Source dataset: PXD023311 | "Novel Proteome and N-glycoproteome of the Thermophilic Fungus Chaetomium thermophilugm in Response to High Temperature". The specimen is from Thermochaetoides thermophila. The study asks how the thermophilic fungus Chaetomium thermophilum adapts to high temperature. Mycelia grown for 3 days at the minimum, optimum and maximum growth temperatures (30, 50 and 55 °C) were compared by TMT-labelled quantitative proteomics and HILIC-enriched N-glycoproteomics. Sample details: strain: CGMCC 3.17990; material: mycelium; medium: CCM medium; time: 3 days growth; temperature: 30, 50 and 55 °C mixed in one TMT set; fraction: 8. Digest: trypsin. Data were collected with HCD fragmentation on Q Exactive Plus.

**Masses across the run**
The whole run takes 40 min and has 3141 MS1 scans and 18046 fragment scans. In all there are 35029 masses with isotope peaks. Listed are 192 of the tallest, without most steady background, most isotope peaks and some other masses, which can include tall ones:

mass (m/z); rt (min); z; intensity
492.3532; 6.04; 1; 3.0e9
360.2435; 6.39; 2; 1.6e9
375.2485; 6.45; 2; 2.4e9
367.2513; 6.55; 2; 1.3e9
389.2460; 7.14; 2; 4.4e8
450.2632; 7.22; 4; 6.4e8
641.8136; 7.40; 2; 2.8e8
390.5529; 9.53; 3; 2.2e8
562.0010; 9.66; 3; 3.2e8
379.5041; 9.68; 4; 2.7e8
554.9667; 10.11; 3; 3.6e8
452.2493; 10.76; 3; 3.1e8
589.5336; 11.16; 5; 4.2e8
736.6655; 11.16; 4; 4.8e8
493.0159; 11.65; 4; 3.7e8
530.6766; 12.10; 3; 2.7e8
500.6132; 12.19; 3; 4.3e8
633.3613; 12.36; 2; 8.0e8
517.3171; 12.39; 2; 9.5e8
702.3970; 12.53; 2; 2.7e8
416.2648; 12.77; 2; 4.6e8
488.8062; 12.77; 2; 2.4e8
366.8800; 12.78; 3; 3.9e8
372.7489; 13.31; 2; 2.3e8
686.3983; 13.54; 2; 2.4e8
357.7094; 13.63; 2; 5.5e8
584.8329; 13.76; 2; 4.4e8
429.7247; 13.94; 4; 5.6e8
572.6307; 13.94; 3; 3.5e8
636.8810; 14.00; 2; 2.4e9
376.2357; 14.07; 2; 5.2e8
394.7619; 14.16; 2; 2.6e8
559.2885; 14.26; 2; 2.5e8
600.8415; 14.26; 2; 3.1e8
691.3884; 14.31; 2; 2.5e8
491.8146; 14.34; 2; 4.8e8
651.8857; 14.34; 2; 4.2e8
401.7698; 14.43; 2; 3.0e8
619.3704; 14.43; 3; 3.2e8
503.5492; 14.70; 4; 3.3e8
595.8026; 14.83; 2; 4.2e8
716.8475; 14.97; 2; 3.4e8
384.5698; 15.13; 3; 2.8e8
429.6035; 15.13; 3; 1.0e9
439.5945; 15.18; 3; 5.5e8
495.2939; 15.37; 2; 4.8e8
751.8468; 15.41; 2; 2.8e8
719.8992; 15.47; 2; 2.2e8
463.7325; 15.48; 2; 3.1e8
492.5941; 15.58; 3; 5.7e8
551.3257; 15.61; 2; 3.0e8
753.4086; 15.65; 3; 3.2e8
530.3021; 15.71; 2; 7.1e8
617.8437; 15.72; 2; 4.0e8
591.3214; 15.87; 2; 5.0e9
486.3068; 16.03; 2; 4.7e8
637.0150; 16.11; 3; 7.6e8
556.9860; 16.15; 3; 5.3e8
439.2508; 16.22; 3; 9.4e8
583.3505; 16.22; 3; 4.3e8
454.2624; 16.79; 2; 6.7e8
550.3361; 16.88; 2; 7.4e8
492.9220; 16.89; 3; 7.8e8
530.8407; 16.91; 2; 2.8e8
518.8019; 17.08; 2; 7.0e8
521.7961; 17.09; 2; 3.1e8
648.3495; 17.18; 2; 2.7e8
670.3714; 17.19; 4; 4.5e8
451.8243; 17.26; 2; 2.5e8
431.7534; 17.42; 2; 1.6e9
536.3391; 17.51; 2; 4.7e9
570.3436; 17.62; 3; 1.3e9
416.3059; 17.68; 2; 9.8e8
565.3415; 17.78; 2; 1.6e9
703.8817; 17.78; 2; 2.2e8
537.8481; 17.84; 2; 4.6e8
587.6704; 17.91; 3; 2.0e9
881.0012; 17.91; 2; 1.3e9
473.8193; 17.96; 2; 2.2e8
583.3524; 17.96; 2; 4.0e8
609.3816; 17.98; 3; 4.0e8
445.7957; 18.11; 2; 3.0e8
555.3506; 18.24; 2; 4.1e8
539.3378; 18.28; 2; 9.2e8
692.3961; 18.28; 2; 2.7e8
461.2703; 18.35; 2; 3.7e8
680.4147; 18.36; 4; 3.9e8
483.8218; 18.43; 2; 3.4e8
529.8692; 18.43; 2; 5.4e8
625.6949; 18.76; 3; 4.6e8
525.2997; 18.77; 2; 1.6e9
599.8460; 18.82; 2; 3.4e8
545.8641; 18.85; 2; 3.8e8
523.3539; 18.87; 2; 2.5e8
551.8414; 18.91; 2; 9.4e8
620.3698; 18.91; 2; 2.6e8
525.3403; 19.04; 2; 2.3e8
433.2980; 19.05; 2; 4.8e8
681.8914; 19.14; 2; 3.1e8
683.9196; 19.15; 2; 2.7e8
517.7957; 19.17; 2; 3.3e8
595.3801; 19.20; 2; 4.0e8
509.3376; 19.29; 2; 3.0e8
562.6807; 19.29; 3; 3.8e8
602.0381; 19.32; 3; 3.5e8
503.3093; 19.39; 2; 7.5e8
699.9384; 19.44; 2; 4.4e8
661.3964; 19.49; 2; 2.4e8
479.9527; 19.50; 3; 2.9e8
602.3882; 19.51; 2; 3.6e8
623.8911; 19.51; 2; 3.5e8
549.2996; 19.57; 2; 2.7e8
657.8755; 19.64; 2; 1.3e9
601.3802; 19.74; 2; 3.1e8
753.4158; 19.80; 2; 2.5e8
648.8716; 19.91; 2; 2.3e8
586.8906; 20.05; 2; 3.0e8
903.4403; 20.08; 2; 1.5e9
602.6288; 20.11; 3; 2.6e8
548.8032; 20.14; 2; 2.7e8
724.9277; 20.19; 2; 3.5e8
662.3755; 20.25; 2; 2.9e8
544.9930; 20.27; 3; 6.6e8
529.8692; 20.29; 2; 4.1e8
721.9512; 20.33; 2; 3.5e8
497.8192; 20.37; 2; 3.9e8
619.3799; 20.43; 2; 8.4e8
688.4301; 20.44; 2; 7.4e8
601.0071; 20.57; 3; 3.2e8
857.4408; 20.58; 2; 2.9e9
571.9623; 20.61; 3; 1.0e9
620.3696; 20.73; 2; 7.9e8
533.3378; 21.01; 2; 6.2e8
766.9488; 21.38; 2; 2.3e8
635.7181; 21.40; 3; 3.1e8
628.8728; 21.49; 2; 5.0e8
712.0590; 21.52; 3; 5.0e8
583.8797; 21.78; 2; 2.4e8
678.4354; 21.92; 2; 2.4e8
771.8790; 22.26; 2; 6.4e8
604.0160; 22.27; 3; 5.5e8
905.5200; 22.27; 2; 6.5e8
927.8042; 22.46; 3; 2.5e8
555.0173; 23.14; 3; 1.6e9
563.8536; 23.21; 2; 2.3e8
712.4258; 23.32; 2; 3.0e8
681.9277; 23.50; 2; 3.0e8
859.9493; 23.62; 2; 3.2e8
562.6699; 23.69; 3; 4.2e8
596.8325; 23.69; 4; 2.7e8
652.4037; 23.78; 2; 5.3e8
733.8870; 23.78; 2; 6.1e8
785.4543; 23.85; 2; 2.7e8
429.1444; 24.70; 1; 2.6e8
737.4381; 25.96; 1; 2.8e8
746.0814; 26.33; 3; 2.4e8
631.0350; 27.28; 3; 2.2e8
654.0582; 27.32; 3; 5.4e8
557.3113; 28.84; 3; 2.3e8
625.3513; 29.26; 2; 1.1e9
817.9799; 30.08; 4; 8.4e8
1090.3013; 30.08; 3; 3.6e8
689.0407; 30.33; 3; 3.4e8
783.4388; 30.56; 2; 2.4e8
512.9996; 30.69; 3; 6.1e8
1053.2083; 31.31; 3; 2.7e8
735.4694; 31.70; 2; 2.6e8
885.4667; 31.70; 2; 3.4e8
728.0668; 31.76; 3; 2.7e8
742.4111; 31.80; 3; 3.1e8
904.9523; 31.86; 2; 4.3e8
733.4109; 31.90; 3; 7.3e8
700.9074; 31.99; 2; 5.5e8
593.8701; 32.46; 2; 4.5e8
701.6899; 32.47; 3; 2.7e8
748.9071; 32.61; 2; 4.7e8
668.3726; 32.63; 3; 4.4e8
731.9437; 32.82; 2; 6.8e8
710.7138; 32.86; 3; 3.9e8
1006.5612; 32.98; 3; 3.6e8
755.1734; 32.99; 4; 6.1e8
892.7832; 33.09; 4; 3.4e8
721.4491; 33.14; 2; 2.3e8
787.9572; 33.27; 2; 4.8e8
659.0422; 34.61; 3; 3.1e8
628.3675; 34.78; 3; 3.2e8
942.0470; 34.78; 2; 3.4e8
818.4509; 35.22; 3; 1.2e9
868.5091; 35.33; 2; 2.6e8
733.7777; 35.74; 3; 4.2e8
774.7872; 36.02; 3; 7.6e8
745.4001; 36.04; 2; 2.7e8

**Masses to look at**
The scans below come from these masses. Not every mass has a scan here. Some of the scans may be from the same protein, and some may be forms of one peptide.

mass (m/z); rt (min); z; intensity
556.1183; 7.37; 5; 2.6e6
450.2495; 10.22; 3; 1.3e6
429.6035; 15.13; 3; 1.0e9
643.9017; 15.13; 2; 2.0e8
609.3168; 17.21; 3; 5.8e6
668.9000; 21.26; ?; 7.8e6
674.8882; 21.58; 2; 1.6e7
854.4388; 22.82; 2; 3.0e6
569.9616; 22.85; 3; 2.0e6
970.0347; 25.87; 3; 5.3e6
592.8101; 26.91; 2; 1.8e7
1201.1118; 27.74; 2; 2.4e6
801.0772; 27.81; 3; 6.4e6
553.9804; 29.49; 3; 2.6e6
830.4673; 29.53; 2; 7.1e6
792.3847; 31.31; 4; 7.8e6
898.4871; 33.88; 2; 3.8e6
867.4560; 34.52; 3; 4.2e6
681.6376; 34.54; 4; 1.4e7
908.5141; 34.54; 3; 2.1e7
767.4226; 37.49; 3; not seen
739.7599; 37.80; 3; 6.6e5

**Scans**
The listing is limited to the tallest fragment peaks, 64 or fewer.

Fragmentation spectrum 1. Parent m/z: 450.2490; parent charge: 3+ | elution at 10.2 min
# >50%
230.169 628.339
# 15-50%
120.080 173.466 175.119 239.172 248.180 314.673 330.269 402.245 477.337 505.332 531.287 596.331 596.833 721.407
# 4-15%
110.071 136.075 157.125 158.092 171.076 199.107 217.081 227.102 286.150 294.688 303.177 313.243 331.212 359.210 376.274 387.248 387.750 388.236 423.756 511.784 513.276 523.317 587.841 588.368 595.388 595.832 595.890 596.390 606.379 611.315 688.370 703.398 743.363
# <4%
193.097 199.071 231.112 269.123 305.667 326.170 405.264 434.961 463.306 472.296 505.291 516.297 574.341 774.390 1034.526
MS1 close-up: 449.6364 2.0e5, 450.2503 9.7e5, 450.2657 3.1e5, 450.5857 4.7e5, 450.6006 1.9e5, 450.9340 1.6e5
Ions assigned:
175.119  y1 +R
303.177  y2 +Q
402.245  y3 +V
531.287  y4 +E
628.339  y5 +P
314.673  y5^2+
743.363  y6 +D
505.332  b2 +K(+229.16)F
606.379  b3 +T
721.407  b4 +D
158.092  y1-NH3
286.150  y2-NH3
513.276  y4-H2O
611.315  y5-NH3
305.667  y5-H2O^2+
588.368  b3-H2O
294.688  b3-H2O^2+
703.398  b4-H2O
330.269  a1
477.337  a2
199.071  internal-TD-H2O
199.107  internal-PE-CO
217.081  internal-TD
227.102  internal-PE
326.170  internal-PEV
120.080  Imm-F
230.169  cleaved tag
Ranking:
* K(+229.16)FTDPEVQR	strong, 95%
Source protein: Iron-sulfur cluster biogenesis chaperone, mitochondrial (CTHT_0033740, G0S5V3, Chaetomium thermophilum)

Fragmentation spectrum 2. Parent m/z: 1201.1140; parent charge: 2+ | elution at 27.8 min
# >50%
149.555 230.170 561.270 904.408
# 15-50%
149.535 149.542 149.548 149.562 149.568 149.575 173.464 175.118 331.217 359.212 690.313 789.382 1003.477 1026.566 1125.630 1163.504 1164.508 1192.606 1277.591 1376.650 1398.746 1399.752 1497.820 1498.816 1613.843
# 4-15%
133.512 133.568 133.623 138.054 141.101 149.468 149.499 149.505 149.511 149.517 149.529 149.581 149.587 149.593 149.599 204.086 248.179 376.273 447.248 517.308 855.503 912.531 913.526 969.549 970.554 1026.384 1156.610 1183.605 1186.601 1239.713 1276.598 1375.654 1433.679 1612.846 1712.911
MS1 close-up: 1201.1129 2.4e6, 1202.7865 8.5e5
Ions assigned:
175.118  y1 +R
517.308  y5
855.503  y9
912.531  y10 +G
969.549  y11 +G
1026.566  y12 +G
1125.630  y13 +V
1398.746  y15 +C(+57.02)I
1497.820  y16 +V
1612.846  y17 +D
359.212  b1 +(+229.16)-E
561.270  b3 +SD
690.313  b4 +E
789.382  b5 +V
904.408  b6 +D
1003.477  b7 +V
1163.504  b8 +C(+57.02)
1276.598  b9 +I
1375.654  b10 +V
331.217  a1
1192.606  p-NH3^2+
230.170  cleaved tag
970.554  y11 13C
1164.508  b8 13C
1277.591  b9 13C
1376.650  b10 13C
1498.816  y16 13C
1613.843  y17 13C
Ranking:
* (+229.16)-ESDEVDVC(+57.02)IVGGGPAGLSAAIR	very strong, 99%
Source protein: Electron transfer flavoprotein-ubiquinone oxidoreductase (CTHT_0042730, G0SAL7, Chaetomium thermophilum)

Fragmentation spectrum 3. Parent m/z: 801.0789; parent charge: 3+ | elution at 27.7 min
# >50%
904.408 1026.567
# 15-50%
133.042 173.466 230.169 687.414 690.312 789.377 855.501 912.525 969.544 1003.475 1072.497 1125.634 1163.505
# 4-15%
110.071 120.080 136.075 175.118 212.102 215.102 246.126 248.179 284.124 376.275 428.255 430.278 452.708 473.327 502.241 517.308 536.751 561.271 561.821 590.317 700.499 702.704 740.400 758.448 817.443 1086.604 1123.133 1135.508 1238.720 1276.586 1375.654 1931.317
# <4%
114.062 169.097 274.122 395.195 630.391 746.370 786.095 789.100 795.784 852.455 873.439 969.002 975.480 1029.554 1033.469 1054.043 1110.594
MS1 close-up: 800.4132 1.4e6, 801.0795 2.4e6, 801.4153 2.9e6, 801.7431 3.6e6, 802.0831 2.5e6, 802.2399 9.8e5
The same neutral mass as scan 2, in a different charge state and at about the same time. The peaks in common include that scan's b10, y1, y5, y9, y10, y11, y12 and y13.
Ions assigned:
175.118  y1 +R
430.278  y4 +AAI
517.308  y5 +S
630.391  y6 +L
687.414  y7 +G
758.448  y8 +A
855.501  y9 +P
428.255  y9^2+
912.525  y10 +G
969.544  y11 +G
1026.567  y12 +G
1125.634  y13 +V
1238.720  y14 +I
561.271  b3 +(+229.16)-ESD
690.312  b4 +E
789.377  b5 +V
904.408  b6 +D
1003.475  b7 +V
1163.505  b8 +C(+57.02)
1276.586  b9 +I
1375.654  b10 +V
740.400  y16-H2O^2+
975.480  a7
1135.508  a8
169.097  internal-PA
212.102  internal-GGP
215.102  internal-VD
246.126  internal-C(+57.02)I-CO
274.122  internal-C(+57.02)I
133.042  Imm-C(cam)
230.169  cleaved tag
Ranking:
* (+229.16)-ESDEVDVC(+57.02)IVGGGPAGLSAAIR	very strong, 99%
Source protein: Electron transfer flavoprotein-ubiquinone oxidoreductase (CTHT_0042730, G0SAL7, Chaetomium thermophilum)

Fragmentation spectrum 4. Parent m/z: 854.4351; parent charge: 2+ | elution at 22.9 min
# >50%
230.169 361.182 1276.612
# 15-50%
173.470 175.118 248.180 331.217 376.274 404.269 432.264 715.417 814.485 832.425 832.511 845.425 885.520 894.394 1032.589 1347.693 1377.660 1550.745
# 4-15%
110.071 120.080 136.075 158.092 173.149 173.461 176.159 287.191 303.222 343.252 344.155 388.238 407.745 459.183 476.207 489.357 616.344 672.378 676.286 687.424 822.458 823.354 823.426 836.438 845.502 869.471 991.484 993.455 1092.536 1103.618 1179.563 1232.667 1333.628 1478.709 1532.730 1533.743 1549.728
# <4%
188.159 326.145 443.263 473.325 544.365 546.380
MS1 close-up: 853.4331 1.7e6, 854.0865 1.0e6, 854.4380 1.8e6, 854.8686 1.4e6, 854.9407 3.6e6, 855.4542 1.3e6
Ions assigned:
175.118  y1 +R
361.182  y3 +GE
476.207  y4 +D
676.286  y6 +AE
823.354  y7 +F
894.394  y8 +A
993.455  y9 +V
1092.536  y10 +V
1179.563  y11 +S
1276.612  y12 +P
1377.660  y13 +T
331.217  b1 +(+229.16)-T
432.264  b2 +T
616.344  b4 +PS
715.417  b5 +V
814.485  b6 +V
885.520  b7 +A
1032.589  b8 +F
1103.618  b9 +A
1232.667  b10 +E
1347.693  b11 +D
158.092  y1-NH3
344.155  y3-NH3
459.183  y4-NH3
303.222  a1
404.269  a2
687.424  a5
845.425  p-H2O^2+
120.080  Imm-F
230.169  cleaved tag
Ranking:
* (+229.16)-TTPSVVAFAEDGER	very strong, 99%
Source protein: Iron-sulfur cluster biogenesis chaperone, mitochondrial (CTHT_0033740, G0S5V3, Chaetomium thermophilum)

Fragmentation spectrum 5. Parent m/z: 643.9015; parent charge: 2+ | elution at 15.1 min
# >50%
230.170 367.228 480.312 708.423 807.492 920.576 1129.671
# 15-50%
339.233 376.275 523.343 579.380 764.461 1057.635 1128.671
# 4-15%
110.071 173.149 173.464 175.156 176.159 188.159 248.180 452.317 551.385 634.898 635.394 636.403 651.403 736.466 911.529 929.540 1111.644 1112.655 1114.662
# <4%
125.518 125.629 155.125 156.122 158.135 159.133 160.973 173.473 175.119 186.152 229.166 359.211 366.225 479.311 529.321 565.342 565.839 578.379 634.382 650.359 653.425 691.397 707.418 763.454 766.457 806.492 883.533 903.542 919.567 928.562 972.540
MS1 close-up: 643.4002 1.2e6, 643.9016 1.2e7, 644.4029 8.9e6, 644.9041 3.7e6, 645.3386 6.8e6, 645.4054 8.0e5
Ions assigned:
376.275  y1 +K(+229.16)
523.343  y2 +F
651.403  y3 +Q
708.423  y4 +G
807.492  y5 +V
920.576  y6 +L
367.228  b1 +(+229.16)-H
480.312  b2 +L
579.380  b3 +V
636.403  b4 +G
764.461  b5 +Q
911.529  b6 +F
691.397  y4-NH3
903.542  y6-NH3
339.233  a1
452.317  a2
551.385  a3
736.466  a5
883.533  a6
634.898  p-H2O^2+
635.394  p-NH3^2+
110.071  Imm-H
230.170  cleaved tag
Ranking:
* (+229.16)-HLVGQFK(+229.16)	very strong, 99%
Source protein: Iron-sulfur cluster biogenesis chaperone, mitochondrial (CTHT_0033740, G0S5V3, Chaetomium thermophilum)

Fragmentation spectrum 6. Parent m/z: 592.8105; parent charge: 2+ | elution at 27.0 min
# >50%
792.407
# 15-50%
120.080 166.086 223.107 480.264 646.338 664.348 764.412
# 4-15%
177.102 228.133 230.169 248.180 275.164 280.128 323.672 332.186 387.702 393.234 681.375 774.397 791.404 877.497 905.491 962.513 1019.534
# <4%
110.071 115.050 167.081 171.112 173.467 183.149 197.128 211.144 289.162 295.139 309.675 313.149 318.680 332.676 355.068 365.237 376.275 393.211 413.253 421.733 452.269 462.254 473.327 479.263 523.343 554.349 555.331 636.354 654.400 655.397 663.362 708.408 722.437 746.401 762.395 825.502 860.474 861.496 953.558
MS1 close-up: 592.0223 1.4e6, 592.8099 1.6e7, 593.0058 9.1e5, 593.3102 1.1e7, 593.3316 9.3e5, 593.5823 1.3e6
Ions assigned:
166.086  y1 +F
223.107  y2 +G
280.128  y3 +G
393.211  y4 +I
393.234  b1 +(+229.16)-Y
480.264  b2 +S
664.348  b4 +PS
792.407  b5 +Q
905.491  b6 +I
962.513  b7 +G
1019.534  b8 +G
462.254  b2-H2O
646.338  b4-H2O
774.397  b5-H2O
365.237  a1
452.269  a2
636.354  a4
764.412  a5
877.497  a6
115.050  internal-GG
171.112  internal-IG
228.133  internal-IGG
295.139  internal-PSQ-H2O
313.149  internal-PSQ
120.080  Imm-F
230.169  cleaved tag
Ranking:
* (+229.16)-YSPSQIGGF	very strong, 99%
Source protein: Iron-sulfur cluster biogenesis chaperone, mitochondrial (CTHT_0033740, G0S5V3, Chaetomium thermophilum)

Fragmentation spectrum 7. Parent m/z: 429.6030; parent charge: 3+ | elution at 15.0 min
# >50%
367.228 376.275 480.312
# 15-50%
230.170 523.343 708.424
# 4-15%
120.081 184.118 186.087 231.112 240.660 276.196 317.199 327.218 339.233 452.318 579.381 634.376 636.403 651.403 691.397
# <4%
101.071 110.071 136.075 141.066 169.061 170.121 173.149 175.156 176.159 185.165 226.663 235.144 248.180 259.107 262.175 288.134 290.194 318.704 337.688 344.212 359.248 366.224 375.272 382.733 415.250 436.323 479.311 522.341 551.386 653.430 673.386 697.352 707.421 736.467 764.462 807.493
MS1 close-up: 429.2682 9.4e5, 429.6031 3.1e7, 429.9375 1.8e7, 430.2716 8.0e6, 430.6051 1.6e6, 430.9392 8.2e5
Same neutral mass as scan 5, in a different charge state and at about the same time. The peaks in common include scan 5's b3, b4, b5, y1, y2, y3, y4 and y5.
Ions assigned:
376.275  y1 +K(+229.16)
523.343  y2 +F
262.175  y2^2+
651.403  y3 +Q
708.424  y4 +G
807.493  y5 +V
367.228  b1 +(+229.16)-H
184.118  b1^2+
480.312  b2 +L
240.660  b2^2+
579.381  b3 +V
290.194  b3^2+
636.403  b4 +G
318.704  b4^2+
764.462  b5 +Q
382.733  b5^2+
359.248  y1-NH3
634.376  y3-NH3
691.397  y4-NH3
339.233  a1
452.318  a2
551.386  a3
736.467  a5
186.087  internal-GQ
101.071  Imm-Q
110.071  Imm-H
120.081  Imm-F
230.170  cleaved tag
Ranking:
* (+229.16)-HLVGQFK(+229.16)	very strong, 99%
Source protein: Iron-sulfur cluster biogenesis chaperone, mitochondrial (CTHT_0033740, G0S5V3, Chaetomium thermophilum)

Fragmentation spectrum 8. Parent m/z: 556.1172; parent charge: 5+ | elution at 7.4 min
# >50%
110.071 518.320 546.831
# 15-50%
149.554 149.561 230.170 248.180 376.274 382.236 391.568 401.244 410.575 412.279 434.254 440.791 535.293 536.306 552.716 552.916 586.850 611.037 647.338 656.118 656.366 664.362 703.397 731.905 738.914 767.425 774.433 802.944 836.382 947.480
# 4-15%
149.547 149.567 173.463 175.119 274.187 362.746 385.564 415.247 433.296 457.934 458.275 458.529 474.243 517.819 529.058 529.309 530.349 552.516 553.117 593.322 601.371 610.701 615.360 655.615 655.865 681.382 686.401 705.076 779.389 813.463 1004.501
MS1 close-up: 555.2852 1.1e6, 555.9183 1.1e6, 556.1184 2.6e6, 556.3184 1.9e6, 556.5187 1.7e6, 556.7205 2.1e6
Ions assigned:
376.274  y1 +K(+229.16)
536.306  y2 +C(+57.02)
664.362  y3 +Q
779.389  y4 +D
947.480  y6 +PA
474.243  y6^2+
703.397  y8^2+ +TK(+229.16)
738.914  y9^2+ +A
774.433  y10^2+ +A
362.746  b2^2+ +(+229.16)-HK(+229.16)
412.279  b3^2+ +V
518.320  b5^2+ +PD
615.360  b6^2+ +H(+57.02)
410.575  b6^3+
434.254  b7^3+ +A
686.401  b8^2+ +A
457.934  b8^3+
610.701  b10^3+ +TK(+229.16)
705.076  b13^3+ +PAD
647.338  y3-NH3
552.516  p-H2O^5+
552.716  p-NH3^5+
530.349  internal-ATK(+229.16)
110.071  Imm-H
230.170  cleaved tag
552.916  p-NH3^5+ 13C
553.117  p-NH3^5+ 13C2
611.037  b10^3+ 13C
Ranking:
* (+229.16)-HK(+229.16)VPDH(+57.02)AATK(+229.16)PADQC(+57.02)K(+229.16)	weak, 55%
* (+229.16)-HK(+229.16)VPD(+57.02)HAATK(+229.16)PADQC(+57.02)K(+229.16)	very weak, 10%
* (+229.16)-H(+57.02)K(+229.16)VPDHAATK(+229.16)PADQC(+57.02)K(+229.16)	very weak, 5%
Positional isomers that this scan does not fully resolve.
Source protein: Electron transfer flavoprotein-ubiquinone oxidoreductase (CTHT_0042730, G0SAL7, Chaetomium thermophilum), if the peptide is right

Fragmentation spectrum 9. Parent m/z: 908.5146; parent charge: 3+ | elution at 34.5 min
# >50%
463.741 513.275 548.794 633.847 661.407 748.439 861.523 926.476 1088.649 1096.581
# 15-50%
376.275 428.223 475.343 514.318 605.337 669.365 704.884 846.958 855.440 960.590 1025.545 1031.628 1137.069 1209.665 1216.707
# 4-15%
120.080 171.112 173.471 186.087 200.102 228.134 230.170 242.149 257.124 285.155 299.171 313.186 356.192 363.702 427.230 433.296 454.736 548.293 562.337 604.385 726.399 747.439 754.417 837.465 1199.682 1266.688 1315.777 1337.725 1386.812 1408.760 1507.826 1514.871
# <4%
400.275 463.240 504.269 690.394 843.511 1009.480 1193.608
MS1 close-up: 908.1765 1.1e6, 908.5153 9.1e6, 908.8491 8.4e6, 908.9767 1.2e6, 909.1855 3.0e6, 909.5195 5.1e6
Ions assigned:
376.275  y1 +K(+229.16)
475.343  y2 +V
604.385  y3 +E
661.407  y4 +G
748.439  y5 +S
861.523  y6 +L
960.590  y7 +V
1031.628  y8 +A
1088.649  y9 +G
1216.707  y10 +Q
1315.777  y11 +V
1386.812  y12 +A
1514.871  y14 +GA
400.275  b2 +(+229.16)-AV
514.318  b3 +N
726.399  b5 +PD
855.440  b6 +E
926.476  b7 +A
1025.545  b8 +V
1096.581  b9 +A
1209.665  b10 +I
1266.688  b11 +G
1337.725  b12 +A
1408.760  b13 +A
1507.826  b14 +V
843.511  y6-H2O
1199.682  y10-NH3
171.112  internal-AV
186.087  internal-QG
200.102  internal-GAA
228.134  internal-VQ
242.149  internal-AVA
257.124  internal-QGA
285.155  internal-VQG
299.171  internal-AVQ
313.186  internal-AIGA
356.192  internal-AVQG
230.170  cleaved tag
Ranking:
* (+229.16)-AVNPDEAVAIGAAVQGAVLSGEVK(+229.16)	very strong, 99%
Source protein: Iron-sulfur cluster biogenesis chaperone, mitochondrial (CTHT_0033740, G0S5V3, Chaetomium thermophilum)

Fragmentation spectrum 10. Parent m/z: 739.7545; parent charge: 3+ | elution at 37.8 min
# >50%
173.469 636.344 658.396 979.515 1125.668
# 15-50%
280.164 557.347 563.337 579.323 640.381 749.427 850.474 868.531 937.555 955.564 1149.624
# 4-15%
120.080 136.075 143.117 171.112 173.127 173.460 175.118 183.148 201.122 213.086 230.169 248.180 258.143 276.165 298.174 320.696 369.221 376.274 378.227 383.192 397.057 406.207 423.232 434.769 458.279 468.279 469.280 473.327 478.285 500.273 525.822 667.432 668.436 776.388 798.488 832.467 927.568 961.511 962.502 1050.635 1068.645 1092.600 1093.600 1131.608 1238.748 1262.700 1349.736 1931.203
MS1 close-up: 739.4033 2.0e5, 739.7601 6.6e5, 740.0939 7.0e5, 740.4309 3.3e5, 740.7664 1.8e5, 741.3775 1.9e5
Ions assigned:
175.118  y1 +R
276.165  y2 +T
423.232  y3 +F
579.323  y5 +GV
636.344  y6 +G
749.427  y7 +L
850.474  y8 +T
979.515  y9 +E
1092.600  y10 +I
1149.624  y11 +G
1262.700  y12 +L
1349.736  y13 +S
458.279  b2 +(+229.16)-LD
557.347  b3 +V
658.396  b4 +T
868.531  b6 +PL
955.564  b7 +S
1068.645  b8 +L
1125.668  b9 +G
1238.748  b10 +I
406.207  y3-NH3
832.467  y8-H2O
961.511  y9-H2O
1131.608  y11-H2O
640.381  b4-H2O
937.555  b7-H2O
1050.635  b8-H2O
927.568  a7
143.117  internal-LG-CO
171.112  internal-LG
173.127  internal-VT-CO
201.122  internal-VT
258.143  internal-SLG
280.164  internal-VTP-H2O
298.174  internal-VTP
468.279  internal-PLSLG
120.080  Imm-F
230.169  cleaved tag
1093.600  y10 13C
Ranking:
* (+229.16)-LDVTPLSLGIETLGGVFTR	strong, 90%
Source protein: Iron-sulfur cluster biogenesis chaperone, mitochondrial (CTHT_0033740, G0S5V3, Chaetomium thermophilum)

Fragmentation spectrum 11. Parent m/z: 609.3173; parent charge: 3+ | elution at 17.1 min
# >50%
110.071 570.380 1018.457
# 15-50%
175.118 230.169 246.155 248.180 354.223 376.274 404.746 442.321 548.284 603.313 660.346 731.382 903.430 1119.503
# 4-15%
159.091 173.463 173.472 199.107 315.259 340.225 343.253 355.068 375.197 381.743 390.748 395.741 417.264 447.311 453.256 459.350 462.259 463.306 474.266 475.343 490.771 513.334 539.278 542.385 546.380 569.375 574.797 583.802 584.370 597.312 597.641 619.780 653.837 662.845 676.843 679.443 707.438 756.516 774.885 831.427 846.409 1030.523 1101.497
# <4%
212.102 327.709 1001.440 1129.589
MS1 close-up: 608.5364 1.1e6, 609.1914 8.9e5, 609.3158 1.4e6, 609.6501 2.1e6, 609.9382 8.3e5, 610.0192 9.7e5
Ions assigned:
175.118  y1 +R
246.155  y2 +A
375.197  y3 +E
474.266  y4 +V
660.346  y5 +W
731.382  y6 +A
846.409  y7 +D
903.430  y8 +G
1018.457  y9 +N(+0.98)
1119.503  y10 +T
343.253  b1 +(+229.16)-I
442.321  b2 +V
570.380  b3 +Q
707.438  b4 +H
354.223  b4^2+
404.746  b5^2+ +T
462.259  b6^2+ +N(+0.98)
490.771  b7^2+ +G
548.284  b8^2+ +D
583.802  b9^2+ +A
676.843  b10^2+ +W
1101.497  y10-H2O
619.780  y11-H2O^2+
395.741  b5-H2O^2+
453.256  b6-H2O^2+
539.278  b8-H2O^2+
574.797  b9-H2O^2+
315.259  a1
542.385  a3
679.443  a4
603.313  p-H2O^3+
110.071  Imm-H
159.091  Imm-W
230.169  cleaved tag
Ranking:
* (+229.16)-IVQHTN(+0.98)GDAWVEAR	very strong, 99%
Source protein: Iron-sulfur cluster biogenesis chaperone, mitochondrial (CTHT_0033740, G0S5V3, Chaetomium thermophilum)

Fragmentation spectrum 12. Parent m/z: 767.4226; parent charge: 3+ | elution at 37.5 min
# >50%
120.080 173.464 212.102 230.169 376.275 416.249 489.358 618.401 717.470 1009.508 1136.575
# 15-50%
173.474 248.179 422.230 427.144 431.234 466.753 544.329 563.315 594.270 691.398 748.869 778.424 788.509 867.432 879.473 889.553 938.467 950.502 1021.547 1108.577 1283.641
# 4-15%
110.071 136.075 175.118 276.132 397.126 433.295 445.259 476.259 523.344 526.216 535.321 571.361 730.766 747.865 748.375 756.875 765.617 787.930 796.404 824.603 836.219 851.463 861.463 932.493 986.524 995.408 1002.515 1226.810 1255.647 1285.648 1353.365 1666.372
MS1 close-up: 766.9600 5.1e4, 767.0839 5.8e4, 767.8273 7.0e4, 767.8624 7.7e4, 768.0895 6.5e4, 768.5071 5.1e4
Ions assigned:
376.275  y1 +K(+229.16)
489.358  y2 +I
618.401  y3 +E
717.470  y4 +V
788.509  y5 +A
889.553  y6 +T
445.259  b2 +(+229.16)-SQ
544.329  b3 +V
691.398  b4 +F
778.424  b5 +S
879.473  b6 +T
950.502  b7 +A
1021.547  b8 +A
1136.575  b9 +D
1283.641  b10 +F
861.463  b6-H2O
932.493  b7-H2O
1108.577  a9
1255.647  a10
276.132  internal-FQ
120.080  Imm-F
230.169  cleaved tag
Ranking:
* (+229.16)-SQVFSTAADFQTAVEIK(+229.16)	very strong, 99%
Source protein: Iron-sulfur cluster biogenesis chaperone, mitochondrial (CTHT_0033740, G0S5V3, Chaetomium thermophilum)

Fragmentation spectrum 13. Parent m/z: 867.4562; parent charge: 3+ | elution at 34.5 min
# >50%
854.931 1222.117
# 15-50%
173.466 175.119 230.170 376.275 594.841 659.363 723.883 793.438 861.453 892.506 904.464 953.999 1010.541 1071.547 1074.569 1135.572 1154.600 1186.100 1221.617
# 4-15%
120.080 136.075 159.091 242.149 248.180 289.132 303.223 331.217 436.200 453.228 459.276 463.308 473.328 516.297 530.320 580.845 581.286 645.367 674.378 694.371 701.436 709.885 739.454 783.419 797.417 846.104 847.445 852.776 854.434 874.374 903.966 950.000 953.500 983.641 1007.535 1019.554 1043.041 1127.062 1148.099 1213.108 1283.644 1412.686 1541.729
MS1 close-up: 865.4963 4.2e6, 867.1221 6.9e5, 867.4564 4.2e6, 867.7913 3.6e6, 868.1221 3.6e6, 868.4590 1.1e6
Ions assigned:
175.119  y1 +R
453.228  y3 +FM
581.286  y4 +Q
694.371  y5 +L
793.438  y6 +V
892.506  y7 +V
1007.535  y8 +D
1154.600  y9 +F
1283.644  y10 +E
1412.686  y11 +E
1541.729  y12 +E
950.000  y13^2+ +K(+229.16)
1043.041  y14^2+ +W
1071.547  y15^2+ +G
1135.572  y16^2+ +Q
331.217  b1 +(+229.16)-T
459.276  b2 +Q
516.297  b3 +G
530.320  b5^2+ +WK(+229.16)
594.841  b6^2+ +E
659.363  b7^2+ +E
723.883  b8^2+ +E
797.417  b9^2+ +F
854.931  b10^2+ +D
904.464  b11^2+ +V
953.999  b12^2+ +V
1010.541  b13^2+ +L
1074.569  b14^2+ +Q
1148.099  b15^2+ +F
289.132  y2-NH3
436.200  y3-NH3
1127.062  y16-NH3^2+
303.223  a1
861.453  p-H2O^3+
242.149  internal-LQ
120.080  Imm-F
159.091  Imm-W
230.170  cleaved tag
Ranking:
* (+229.16)-TQGWK(+229.16)EEEFDVVLQFMR	very strong, 99%
Source protein: Putative motor protein (CTHT_0010980, G0S0R6, Chaetomium thermophilum)

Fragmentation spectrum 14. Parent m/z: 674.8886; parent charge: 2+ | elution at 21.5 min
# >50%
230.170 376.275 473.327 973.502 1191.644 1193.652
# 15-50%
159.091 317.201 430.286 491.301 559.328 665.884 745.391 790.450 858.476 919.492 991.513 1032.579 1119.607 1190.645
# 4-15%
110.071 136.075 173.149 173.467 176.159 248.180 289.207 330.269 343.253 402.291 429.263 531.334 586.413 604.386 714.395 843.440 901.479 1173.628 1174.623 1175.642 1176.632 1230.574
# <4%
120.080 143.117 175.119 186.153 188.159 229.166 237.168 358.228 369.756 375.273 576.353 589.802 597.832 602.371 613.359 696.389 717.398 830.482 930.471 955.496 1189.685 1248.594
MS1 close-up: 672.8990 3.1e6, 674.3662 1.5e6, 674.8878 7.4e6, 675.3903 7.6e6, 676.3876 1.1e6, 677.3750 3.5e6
Ions assigned:
376.275  y1 +K(+229.16)
491.301  y2 +D
604.386  y3 +L
790.450  y5 +DA
919.492  y6 +E
1032.579  y7 +I
317.201  b1 +(+229.16)-S
430.286  b2 +I
559.328  b3 +E
745.391  b5 +DA
858.476  b6 +L
973.502  b7 +D
901.479  y6-H2O
955.496  b7-H2O
289.207  a1
402.291  a2
531.334  a3
717.398  a5
830.482  a6
665.884  p-H2O^2+
230.170  cleaved tag
Ranking:
* (+229.16)-SIEDALDK(+229.16)	very strong, 98%
Source protein: Homoaconitase, mitochondrial (CTHT_0069590, G0SHD0, Chaetomium thermophilum)

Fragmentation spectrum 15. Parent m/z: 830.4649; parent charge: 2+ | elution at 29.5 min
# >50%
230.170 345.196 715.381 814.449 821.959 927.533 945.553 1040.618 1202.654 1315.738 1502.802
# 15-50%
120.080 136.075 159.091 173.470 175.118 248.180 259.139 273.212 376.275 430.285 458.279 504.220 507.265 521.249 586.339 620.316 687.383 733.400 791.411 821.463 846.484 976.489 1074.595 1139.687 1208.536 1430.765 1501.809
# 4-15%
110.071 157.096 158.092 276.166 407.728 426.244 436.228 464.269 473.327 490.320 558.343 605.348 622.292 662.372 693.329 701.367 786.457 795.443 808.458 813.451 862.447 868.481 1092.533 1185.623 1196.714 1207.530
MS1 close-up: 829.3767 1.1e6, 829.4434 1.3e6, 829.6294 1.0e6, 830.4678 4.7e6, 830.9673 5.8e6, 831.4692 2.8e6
Ions assigned:
175.118  y1 +R
276.166  y2 +T
521.249  y5 +GGM
620.316  y6 +V
733.400  y7 +L
846.484  y8 +I
945.553  y9 +V
1074.595  y10 +E
1202.654  y11 +Q
1315.738  y12 +I
345.196  b1 +(+229.16)-D
458.279  b2 +I
586.339  b3 +Q
715.381  b4 +E
814.449  b5 +V
927.533  b6 +I
1040.618  b7 +L
1139.687  b8 +V
1196.714  b9 +G
158.092  y1-NH3
259.139  y2-NH3
504.220  y5-NH3
1185.623  y11-NH3
430.285  a2
558.343  a3
687.383  a4
786.457  a5
821.463  p-H2O^2+
821.959  p-NH3^2+
157.096  internal-VG
230.170  cleaved tag
Ranking:
* (+229.16)-DIQEVILVGGMTR	very strong, 99%
Source protein: Iron-sulfur cluster biogenesis chaperone, mitochondrial (CTHT_0033740, G0S5V3, Chaetomium thermophilum)

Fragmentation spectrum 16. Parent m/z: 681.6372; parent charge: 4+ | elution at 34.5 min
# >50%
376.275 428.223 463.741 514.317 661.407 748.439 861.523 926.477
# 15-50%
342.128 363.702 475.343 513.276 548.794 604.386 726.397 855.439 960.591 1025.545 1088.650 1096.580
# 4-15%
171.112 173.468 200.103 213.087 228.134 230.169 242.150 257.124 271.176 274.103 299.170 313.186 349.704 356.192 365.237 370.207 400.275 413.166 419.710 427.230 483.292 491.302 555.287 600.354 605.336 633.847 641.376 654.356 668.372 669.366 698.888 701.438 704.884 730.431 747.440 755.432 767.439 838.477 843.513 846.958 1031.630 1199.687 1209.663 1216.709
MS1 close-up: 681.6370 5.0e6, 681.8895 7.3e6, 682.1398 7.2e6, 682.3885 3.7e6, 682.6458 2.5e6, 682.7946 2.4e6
Same neutral mass as scan 9, at another charge and at about the same time. Shared peaks include scan 9's y3, y4, y5, y6, y7, y8, y9 and y10.
Ions assigned:
376.275  y1 +K(+229.16)
475.343  y2 +V
604.386  y3 +E
661.407  y4 +G
748.439  y5 +S
861.523  y6 +L
960.591  y7 +V
1031.630  y8 +A
1088.650  y9 +G
1216.709  y10 +Q
400.275  b2 +(+229.16)-AV
514.317  b3 +N
726.397  b5 +PD
855.439  b6 +E
926.477  b7 +A
1025.545  b8 +V
1096.580  b9 +A
1209.663  b10 +I
730.431  y5-H2O
843.513  y6-H2O
1199.687  y10-NH3
171.112  internal-AV
200.103  internal-GAA
213.087  internal-PD
228.134  internal-VQ
242.150  internal-AVA
257.124  internal-QGA
274.103  internal-SGE
299.170  internal-AVQ
313.186  internal-AIGA
342.128  internal-PDE
356.192  internal-AVQG
370.207  internal-AAVQ
413.166  internal-PDEA
230.169  cleaved tag
Ranking:
* (+229.16)-AVNPDEAVAIGAAVQGAVLSGEVK(+229.16)	very strong, 99%
Source protein: Iron-sulfur cluster biogenesis chaperone, mitochondrial (CTHT_0033740, G0S5V3, Chaetomium thermophilum)

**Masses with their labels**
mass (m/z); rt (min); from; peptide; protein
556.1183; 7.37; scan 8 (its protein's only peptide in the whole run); (+229.16)-HK(+229.16)VPDH(+57.02)AATK(+229.16)PADQC(+57.02)K(+229.16) (uncertain); Electron transfer flavoprotein-ubiquinone oxidoreductase (G0SAL7), if the peptide is right (rests on one peptide)
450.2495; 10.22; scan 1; K(+229.16)FTDPEVQR; Iron-sulfur cluster biogenesis chaperone, mitochondrial (G0S5V3)
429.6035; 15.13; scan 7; (+229.16)-HLVGQFK(+229.16); Iron-sulfur cluster biogenesis chaperone, mitochondrial (G0S5V3)
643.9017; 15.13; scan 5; (+229.16)-HLVGQFK(+229.16); Iron-sulfur cluster biogenesis chaperone, mitochondrial (G0S5V3)
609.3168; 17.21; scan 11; (+229.16)-IVQHTN(+0.98)GDAWVEAR; Iron-sulfur cluster biogenesis chaperone, mitochondrial (G0S5V3)
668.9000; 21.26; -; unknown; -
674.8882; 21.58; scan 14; (+229.16)-SIEDALDK(+229.16); Homoaconitase, mitochondrial (G0SHD0)
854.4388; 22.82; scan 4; (+229.16)-TTPSVVAFAEDGER; Iron-sulfur cluster biogenesis chaperone, mitochondrial (G0S5V3)
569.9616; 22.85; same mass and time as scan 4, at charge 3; (+229.16)-TTPSVVAFAEDGER; Iron-sulfur cluster biogenesis chaperone, mitochondrial (G0S5V3)
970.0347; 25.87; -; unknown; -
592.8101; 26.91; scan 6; (+229.16)-YSPSQIGGF; Iron-sulfur cluster biogenesis chaperone, mitochondrial (G0S5V3)
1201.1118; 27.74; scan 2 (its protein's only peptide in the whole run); (+229.16)-ESDEVDVC(+57.02)IVGGGPAGLSAAIR; Electron transfer flavoprotein-ubiquinone oxidoreductase (G0SAL7) (rests on one peptide)
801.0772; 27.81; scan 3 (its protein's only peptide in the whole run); (+229.16)-ESDEVDVC(+57.02)IVGGGPAGLSAAIR; Electron transfer flavoprotein-ubiquinone oxidoreductase (G0SAL7) (rests on one peptide)
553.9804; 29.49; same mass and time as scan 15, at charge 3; (+229.16)-DIQEVILVGGMTR; Iron-sulfur cluster biogenesis chaperone, mitochondrial (G0S5V3)
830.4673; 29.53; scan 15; (+229.16)-DIQEVILVGGMTR; Iron-sulfur cluster biogenesis chaperone, mitochondrial (G0S5V3)
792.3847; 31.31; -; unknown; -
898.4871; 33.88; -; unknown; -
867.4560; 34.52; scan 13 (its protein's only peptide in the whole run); (+229.16)-TQGWK(+229.16)EEEFDVVLQFMR; Putative motor protein (G0S0R6) (rests on one peptide)
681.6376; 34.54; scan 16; (+229.16)-AVNPDEAVAIGAAVQGAVLSGEVK(+229.16); Iron-sulfur cluster biogenesis chaperone, mitochondrial (G0S5V3)
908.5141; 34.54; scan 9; (+229.16)-AVNPDEAVAIGAAVQGAVLSGEVK(+229.16); Iron-sulfur cluster biogenesis chaperone, mitochondrial (G0S5V3)
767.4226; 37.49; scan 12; (+229.16)-SQVFSTAADFQTAVEIK(+229.16); Iron-sulfur cluster biogenesis chaperone, mitochondrial (G0S5V3)
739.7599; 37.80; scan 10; (+229.16)-LDVTPLSLGIETLGGVFTR; Iron-sulfur cluster biogenesis chaperone, mitochondrial (G0S5V3)

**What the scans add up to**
- Scans 1, 4, 5, 6, 7, 9, 10, 11, 12, 15 and 16: 9 peptides of Iron-sulfur cluster biogenesis chaperone, mitochondrial (CTHT_0033740, G0S5V3, Chaetomium thermophilum). These scans cover residues 74-87, 115-123, 132-145, 149-157, 273-279, 367-379, 398-421, 426-444 and 457-473 of its 663 residues.